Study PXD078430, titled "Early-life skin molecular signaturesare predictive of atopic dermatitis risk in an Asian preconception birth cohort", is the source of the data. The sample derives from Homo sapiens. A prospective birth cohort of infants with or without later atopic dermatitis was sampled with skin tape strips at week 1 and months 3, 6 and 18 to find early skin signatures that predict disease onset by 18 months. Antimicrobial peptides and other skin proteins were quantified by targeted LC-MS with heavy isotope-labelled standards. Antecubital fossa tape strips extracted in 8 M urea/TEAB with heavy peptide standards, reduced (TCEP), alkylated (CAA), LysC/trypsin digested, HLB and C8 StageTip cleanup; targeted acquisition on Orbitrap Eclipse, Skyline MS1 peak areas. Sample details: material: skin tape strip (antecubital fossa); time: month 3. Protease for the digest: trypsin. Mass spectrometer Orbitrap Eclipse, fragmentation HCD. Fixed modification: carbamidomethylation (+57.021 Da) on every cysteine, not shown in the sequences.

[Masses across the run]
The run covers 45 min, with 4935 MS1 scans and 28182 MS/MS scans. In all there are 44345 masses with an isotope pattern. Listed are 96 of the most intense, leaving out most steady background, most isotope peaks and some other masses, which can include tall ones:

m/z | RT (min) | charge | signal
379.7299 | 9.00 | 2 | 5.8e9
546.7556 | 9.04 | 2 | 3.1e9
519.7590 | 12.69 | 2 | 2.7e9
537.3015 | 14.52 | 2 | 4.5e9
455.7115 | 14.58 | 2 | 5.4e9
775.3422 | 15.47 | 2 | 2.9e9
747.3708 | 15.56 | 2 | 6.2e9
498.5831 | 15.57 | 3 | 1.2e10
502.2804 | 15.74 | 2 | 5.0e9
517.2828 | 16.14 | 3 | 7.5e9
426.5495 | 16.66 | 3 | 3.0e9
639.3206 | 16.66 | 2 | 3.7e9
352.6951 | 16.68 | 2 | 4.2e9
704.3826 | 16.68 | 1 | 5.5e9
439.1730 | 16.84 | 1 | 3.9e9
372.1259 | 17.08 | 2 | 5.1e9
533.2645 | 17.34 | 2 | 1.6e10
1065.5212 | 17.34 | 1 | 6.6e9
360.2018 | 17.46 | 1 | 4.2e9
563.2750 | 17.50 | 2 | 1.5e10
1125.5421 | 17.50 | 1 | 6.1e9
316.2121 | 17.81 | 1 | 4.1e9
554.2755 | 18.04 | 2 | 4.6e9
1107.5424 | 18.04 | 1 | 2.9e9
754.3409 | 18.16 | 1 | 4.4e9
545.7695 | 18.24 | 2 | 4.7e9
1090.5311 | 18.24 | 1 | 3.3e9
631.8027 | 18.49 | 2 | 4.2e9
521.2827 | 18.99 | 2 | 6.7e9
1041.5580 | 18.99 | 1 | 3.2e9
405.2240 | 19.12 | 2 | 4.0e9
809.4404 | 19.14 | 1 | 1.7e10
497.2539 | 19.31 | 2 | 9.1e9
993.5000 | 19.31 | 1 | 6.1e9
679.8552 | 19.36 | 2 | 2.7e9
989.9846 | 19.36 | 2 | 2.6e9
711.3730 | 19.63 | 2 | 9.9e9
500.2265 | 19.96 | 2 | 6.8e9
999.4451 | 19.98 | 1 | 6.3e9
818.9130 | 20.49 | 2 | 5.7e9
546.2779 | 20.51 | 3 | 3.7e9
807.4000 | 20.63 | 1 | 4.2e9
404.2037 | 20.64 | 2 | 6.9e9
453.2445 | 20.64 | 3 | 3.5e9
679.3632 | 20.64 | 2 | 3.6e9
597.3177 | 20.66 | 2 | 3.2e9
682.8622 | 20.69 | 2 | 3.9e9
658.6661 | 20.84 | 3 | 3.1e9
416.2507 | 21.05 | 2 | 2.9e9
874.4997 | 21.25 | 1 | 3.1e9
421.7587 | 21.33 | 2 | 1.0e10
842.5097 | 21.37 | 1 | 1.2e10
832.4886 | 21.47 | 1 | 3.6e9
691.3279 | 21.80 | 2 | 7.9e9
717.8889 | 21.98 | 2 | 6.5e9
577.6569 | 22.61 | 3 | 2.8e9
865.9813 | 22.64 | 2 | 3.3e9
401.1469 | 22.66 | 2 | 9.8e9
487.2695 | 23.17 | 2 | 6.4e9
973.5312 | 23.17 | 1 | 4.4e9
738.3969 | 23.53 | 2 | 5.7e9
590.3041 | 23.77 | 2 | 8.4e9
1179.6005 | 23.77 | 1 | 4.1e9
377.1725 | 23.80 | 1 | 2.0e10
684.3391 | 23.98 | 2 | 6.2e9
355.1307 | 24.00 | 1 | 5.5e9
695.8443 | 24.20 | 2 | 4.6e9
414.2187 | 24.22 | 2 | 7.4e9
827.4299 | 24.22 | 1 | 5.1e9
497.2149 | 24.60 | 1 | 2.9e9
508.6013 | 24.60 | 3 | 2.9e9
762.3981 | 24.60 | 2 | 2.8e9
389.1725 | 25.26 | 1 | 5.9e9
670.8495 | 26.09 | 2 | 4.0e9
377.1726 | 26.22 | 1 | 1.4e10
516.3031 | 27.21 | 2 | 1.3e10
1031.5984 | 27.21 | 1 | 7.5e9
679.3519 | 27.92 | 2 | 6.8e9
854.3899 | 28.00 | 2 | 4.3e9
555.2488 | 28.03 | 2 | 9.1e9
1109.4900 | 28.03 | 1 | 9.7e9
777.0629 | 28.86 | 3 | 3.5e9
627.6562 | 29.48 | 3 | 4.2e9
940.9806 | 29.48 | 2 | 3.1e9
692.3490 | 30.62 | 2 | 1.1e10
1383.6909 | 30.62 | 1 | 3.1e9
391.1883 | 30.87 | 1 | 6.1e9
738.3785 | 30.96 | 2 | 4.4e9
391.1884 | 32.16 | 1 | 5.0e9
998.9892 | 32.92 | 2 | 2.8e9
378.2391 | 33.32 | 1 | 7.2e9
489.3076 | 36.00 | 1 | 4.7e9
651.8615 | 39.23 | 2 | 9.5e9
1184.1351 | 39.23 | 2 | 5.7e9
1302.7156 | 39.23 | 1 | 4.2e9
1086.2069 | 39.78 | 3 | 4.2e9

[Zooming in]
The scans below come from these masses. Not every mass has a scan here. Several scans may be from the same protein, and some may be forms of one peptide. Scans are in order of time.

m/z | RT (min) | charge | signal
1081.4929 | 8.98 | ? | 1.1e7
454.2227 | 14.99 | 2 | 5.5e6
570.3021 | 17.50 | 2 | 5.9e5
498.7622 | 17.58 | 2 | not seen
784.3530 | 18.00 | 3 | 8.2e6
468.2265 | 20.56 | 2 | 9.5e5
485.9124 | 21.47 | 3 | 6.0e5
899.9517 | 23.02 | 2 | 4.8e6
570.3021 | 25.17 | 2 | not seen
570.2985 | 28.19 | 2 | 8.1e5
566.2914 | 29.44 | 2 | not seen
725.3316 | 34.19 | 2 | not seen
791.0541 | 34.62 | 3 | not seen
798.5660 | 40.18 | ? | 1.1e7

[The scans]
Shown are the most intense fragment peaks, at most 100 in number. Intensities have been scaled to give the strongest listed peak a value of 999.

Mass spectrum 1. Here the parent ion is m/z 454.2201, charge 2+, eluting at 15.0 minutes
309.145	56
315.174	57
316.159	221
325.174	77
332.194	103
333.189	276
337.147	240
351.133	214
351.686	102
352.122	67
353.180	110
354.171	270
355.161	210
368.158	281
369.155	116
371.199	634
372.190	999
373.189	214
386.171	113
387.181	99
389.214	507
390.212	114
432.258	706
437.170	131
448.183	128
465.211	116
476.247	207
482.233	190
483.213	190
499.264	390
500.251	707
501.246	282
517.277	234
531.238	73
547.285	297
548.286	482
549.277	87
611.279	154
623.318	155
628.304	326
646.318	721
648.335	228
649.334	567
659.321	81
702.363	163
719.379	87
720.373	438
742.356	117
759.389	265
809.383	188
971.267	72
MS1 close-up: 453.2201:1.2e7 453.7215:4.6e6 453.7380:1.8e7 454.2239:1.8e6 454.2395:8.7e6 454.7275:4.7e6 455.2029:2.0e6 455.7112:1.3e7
Assignment: SICSQFR[Label:13C(6)15N(4)] (35%)
Fragment annotation:
- 547.29: y4
- 448.18: b4
- 332.19: y2
- 315.17: y2-NH3

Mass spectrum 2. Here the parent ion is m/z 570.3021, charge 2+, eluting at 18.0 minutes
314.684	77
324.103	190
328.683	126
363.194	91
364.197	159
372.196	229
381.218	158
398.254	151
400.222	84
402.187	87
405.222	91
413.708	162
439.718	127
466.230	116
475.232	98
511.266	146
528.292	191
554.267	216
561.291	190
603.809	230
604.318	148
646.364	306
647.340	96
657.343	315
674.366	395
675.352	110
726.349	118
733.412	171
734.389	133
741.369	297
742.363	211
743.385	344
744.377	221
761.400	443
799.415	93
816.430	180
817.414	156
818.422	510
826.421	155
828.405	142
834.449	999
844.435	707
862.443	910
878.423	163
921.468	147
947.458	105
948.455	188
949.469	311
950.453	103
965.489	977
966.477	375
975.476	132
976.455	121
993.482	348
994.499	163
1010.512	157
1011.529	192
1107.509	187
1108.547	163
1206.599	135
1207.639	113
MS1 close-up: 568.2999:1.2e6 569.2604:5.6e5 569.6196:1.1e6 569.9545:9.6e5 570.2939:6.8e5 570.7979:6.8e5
Assignment: QLRFESTMK (45%); alternatively QLCEVLQNK[Label:13C(6)15N(2)] (15%)
Different peptides fit this precursor.
Fragment annotation (best match):
- 834.45: a7
- 965.49: a8
- 862.44: b7
- 844.44: b7-H2O
- 761.40: b6
- 674.37: b5
- 993.48: b8
- 743.39: b6-H2O
- 657.34: b5-NH3
- 646.36: a5
- 372.20: b6-H2O²⁺
- 744.38: b6-NH3
- 1011.53: y8
- 528.29: b4-NH3
- 561.29: precursor-H2O²⁺
- 994.50: y8-NH3
- 381.22: b3-NH3
- 398.25: b3
- 975.48: b8-H2O
- 328.68: b5-H2O²⁺
- 976.46: b8-NH3
- 466.23: y4

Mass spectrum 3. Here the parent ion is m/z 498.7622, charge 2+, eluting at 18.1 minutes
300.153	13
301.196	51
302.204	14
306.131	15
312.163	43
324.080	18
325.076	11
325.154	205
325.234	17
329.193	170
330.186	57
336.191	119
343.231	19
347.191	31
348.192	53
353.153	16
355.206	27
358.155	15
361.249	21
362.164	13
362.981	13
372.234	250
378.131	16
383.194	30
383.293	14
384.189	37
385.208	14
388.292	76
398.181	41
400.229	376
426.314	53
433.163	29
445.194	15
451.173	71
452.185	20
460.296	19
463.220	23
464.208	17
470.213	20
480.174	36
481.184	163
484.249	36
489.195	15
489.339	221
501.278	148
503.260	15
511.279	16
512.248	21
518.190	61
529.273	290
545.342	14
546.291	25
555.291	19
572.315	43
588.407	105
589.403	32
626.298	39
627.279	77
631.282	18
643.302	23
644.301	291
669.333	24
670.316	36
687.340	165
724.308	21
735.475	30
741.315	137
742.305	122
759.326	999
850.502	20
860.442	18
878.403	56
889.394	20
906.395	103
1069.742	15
Assignment: none found

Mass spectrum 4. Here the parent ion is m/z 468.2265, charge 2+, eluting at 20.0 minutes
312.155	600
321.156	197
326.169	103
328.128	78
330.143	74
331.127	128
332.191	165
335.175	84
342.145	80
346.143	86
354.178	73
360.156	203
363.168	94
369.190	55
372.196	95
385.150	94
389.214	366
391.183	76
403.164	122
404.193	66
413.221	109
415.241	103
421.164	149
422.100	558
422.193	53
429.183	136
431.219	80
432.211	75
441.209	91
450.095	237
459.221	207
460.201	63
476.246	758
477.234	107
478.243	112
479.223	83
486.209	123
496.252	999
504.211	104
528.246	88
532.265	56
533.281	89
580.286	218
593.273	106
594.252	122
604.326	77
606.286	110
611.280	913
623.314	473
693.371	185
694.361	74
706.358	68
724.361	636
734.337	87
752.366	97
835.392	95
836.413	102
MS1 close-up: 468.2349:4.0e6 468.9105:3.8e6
Assignment: unassigned

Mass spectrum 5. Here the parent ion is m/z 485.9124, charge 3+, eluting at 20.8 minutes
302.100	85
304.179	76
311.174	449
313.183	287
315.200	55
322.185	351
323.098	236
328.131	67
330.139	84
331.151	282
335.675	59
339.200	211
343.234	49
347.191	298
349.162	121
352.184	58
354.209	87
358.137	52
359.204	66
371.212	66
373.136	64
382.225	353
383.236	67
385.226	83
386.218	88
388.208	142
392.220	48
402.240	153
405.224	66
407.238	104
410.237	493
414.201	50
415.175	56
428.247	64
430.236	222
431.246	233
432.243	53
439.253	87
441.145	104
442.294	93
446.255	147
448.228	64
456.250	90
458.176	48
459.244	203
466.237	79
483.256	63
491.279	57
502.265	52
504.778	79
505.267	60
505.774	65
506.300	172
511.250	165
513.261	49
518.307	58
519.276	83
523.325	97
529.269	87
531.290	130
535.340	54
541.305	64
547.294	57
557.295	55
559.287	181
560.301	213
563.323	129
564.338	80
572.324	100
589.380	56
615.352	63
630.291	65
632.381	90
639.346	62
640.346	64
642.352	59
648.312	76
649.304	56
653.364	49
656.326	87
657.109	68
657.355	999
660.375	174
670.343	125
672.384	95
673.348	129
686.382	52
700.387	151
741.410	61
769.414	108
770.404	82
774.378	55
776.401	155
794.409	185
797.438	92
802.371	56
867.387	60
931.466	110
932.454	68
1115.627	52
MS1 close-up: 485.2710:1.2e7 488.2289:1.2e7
Assignment: no confident match

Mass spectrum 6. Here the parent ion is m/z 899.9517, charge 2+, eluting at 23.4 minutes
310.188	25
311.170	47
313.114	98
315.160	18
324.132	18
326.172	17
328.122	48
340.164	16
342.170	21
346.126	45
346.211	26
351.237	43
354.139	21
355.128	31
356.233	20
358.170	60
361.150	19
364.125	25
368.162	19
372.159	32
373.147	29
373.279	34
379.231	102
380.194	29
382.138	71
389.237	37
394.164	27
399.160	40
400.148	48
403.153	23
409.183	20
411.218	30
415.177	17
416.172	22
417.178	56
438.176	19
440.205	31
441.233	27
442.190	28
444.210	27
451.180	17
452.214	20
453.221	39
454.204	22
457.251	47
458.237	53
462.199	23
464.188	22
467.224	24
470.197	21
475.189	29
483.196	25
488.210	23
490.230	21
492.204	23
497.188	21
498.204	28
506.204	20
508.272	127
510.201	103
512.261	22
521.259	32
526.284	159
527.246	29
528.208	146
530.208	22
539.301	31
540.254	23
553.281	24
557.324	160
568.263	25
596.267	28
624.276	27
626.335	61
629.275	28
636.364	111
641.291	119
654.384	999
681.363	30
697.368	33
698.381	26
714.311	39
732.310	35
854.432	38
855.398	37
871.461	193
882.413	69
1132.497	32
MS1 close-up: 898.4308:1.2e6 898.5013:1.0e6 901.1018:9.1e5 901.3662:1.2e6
Assignment: unidentified

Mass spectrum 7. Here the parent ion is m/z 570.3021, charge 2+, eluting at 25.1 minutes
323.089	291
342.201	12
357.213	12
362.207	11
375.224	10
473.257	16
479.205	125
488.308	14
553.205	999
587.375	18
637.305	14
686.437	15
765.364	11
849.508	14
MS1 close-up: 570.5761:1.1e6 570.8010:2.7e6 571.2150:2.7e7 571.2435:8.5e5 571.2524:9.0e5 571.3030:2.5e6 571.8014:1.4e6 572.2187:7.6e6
Assignment: MYATIYELK[Label:13C(6)15N(2)] (30%)
Fragment annotation: no assignments

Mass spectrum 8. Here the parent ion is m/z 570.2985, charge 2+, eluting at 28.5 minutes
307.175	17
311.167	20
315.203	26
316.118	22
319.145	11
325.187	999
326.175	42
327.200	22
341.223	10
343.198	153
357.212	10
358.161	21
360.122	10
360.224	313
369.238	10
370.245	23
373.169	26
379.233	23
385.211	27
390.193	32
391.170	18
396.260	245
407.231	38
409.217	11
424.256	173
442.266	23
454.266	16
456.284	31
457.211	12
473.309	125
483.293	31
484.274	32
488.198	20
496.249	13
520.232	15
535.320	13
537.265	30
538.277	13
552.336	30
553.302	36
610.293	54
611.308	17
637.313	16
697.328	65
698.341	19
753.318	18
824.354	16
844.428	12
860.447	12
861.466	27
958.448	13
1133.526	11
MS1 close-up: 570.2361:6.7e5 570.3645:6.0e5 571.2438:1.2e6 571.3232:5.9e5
Assignment: YCLGER[Label:13C(6)15N(4)]R[Label:13C(6)15N(4)]R[Label:13C(6)15N(4)] (30%)
Fragment annotation:
- 343.20: y5-H2O²⁺

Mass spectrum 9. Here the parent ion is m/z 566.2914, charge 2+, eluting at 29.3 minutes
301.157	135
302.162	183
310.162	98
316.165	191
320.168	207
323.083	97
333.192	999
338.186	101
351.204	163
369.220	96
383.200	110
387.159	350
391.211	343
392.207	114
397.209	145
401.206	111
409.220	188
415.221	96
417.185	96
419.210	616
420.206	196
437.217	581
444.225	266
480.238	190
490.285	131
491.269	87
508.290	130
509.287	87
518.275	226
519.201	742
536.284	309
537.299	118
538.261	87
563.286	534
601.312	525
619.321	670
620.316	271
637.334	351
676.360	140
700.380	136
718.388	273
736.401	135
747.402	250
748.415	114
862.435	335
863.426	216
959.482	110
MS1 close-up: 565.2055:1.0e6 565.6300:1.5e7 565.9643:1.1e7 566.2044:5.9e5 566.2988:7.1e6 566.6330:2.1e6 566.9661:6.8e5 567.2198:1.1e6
Assignment: none found

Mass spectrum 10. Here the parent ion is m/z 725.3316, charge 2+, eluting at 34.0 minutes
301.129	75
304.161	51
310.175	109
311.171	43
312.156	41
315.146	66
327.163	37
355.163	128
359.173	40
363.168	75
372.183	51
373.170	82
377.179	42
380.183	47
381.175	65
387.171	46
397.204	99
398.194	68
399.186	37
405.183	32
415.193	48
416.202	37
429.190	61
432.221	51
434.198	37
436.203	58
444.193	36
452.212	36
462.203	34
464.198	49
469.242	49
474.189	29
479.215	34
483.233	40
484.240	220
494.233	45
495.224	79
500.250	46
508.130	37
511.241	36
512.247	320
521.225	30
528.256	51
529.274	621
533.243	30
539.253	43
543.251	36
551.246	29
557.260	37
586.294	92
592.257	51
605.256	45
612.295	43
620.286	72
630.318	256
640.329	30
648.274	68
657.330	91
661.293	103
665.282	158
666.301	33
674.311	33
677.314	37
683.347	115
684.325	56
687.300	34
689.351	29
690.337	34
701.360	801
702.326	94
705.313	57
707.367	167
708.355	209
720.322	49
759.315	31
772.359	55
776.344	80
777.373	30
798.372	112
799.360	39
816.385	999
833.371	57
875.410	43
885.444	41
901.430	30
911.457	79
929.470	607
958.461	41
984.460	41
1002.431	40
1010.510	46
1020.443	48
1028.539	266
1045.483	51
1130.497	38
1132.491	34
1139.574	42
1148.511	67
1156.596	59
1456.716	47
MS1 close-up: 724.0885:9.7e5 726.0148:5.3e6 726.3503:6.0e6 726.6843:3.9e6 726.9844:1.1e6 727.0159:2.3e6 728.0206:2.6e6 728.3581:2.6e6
Assignment: unassigned

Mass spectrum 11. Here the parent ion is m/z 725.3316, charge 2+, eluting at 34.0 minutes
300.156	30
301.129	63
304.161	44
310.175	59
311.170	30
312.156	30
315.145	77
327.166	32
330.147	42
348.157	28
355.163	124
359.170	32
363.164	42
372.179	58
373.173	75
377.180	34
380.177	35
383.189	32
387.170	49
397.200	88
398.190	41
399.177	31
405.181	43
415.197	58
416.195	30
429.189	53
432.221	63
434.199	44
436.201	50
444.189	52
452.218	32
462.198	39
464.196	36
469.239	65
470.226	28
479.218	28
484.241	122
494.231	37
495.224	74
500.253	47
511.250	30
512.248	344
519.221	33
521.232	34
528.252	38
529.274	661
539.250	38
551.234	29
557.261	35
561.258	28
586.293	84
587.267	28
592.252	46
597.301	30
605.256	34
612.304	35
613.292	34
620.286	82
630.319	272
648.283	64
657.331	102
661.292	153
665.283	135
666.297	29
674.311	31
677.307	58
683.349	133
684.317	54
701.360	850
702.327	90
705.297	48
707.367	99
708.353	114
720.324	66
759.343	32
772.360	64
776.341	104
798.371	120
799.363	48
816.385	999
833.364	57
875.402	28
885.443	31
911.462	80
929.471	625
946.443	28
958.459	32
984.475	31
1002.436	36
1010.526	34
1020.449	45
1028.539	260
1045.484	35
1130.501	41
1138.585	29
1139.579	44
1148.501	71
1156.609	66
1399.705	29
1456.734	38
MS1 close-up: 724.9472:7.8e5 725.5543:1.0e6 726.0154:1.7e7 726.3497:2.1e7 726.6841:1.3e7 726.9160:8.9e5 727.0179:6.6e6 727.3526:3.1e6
Assignment: ENFPNFLSGCEK[Label:13C(6)15N(2)] (55%)
Fragment annotation:
- 1148.50: b10-H2O
- 684.32: y6-NH3
- 363.16: a3
- 416.20: y7-NH3²⁺

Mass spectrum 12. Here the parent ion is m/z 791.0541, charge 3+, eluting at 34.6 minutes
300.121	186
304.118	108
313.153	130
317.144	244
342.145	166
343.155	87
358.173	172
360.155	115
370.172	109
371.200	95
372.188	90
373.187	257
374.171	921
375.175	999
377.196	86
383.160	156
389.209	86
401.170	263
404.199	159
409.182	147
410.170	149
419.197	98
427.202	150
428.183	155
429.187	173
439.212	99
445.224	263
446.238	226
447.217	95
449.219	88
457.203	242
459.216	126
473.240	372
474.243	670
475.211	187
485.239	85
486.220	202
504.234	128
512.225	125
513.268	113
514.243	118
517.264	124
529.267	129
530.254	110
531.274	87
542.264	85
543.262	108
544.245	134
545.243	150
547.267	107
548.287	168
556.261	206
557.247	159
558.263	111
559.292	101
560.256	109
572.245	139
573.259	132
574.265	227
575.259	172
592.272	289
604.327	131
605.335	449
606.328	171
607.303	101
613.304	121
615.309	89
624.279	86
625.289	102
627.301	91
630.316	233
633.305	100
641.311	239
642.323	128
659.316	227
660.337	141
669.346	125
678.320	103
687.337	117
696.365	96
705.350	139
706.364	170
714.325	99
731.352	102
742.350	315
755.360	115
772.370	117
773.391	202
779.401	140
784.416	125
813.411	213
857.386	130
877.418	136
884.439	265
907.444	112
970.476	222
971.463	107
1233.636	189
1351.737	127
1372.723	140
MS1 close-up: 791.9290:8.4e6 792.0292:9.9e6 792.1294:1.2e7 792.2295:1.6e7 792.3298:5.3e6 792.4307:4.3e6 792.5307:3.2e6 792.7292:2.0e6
Assignment: DLNTFLHEPFSSVAATCQTPK[Label:13C(6)15N(2)] (55%)
Fragment annotation:
- 742.35: y6
- 884.44: y8
- 641.31: y5
- 970.48: b8
- 813.41: y7
- 573.26: b5-H2O
- 687.34: b6-NH3
- 343.16: b3
- 624.28: y5-NH3

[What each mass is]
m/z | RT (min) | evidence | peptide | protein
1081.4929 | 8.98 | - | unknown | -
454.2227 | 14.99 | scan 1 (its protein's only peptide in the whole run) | SICSQFR[Label:13C(6)15N(4)] (only a guess) | DSTYK, if the peptide is right (rests on one peptide)
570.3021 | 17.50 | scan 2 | QLRFESTMK (only a guess) | -
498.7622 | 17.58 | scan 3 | unknown | -
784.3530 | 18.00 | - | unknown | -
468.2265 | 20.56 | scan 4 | unknown | -
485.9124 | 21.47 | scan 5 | unknown | -
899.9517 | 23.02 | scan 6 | unknown | -
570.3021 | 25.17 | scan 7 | MYATIYELK[Label:13C(6)15N(2)] (only a guess) | LCN2, if the peptide is right
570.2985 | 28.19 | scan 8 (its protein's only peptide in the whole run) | YCLGER[Label:13C(6)15N(4)]R[Label:13C(6)15N(4)]R[Label:13C(6)15N(4)] (only a guess) | ADAMTS10, if the peptide is right (rests on one peptide)
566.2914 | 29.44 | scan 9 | unknown | -
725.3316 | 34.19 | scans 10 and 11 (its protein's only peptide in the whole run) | ENFPNFLSGCEK[Label:13C(6)15N(2)] (uncertain) | S100A7L2, if the peptide is right (rests on one peptide)
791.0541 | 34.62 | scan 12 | DLNTFLHEPFSSVAATCQTPK[Label:13C(6)15N(2)] (uncertain) | RNASE7, if the peptide is right
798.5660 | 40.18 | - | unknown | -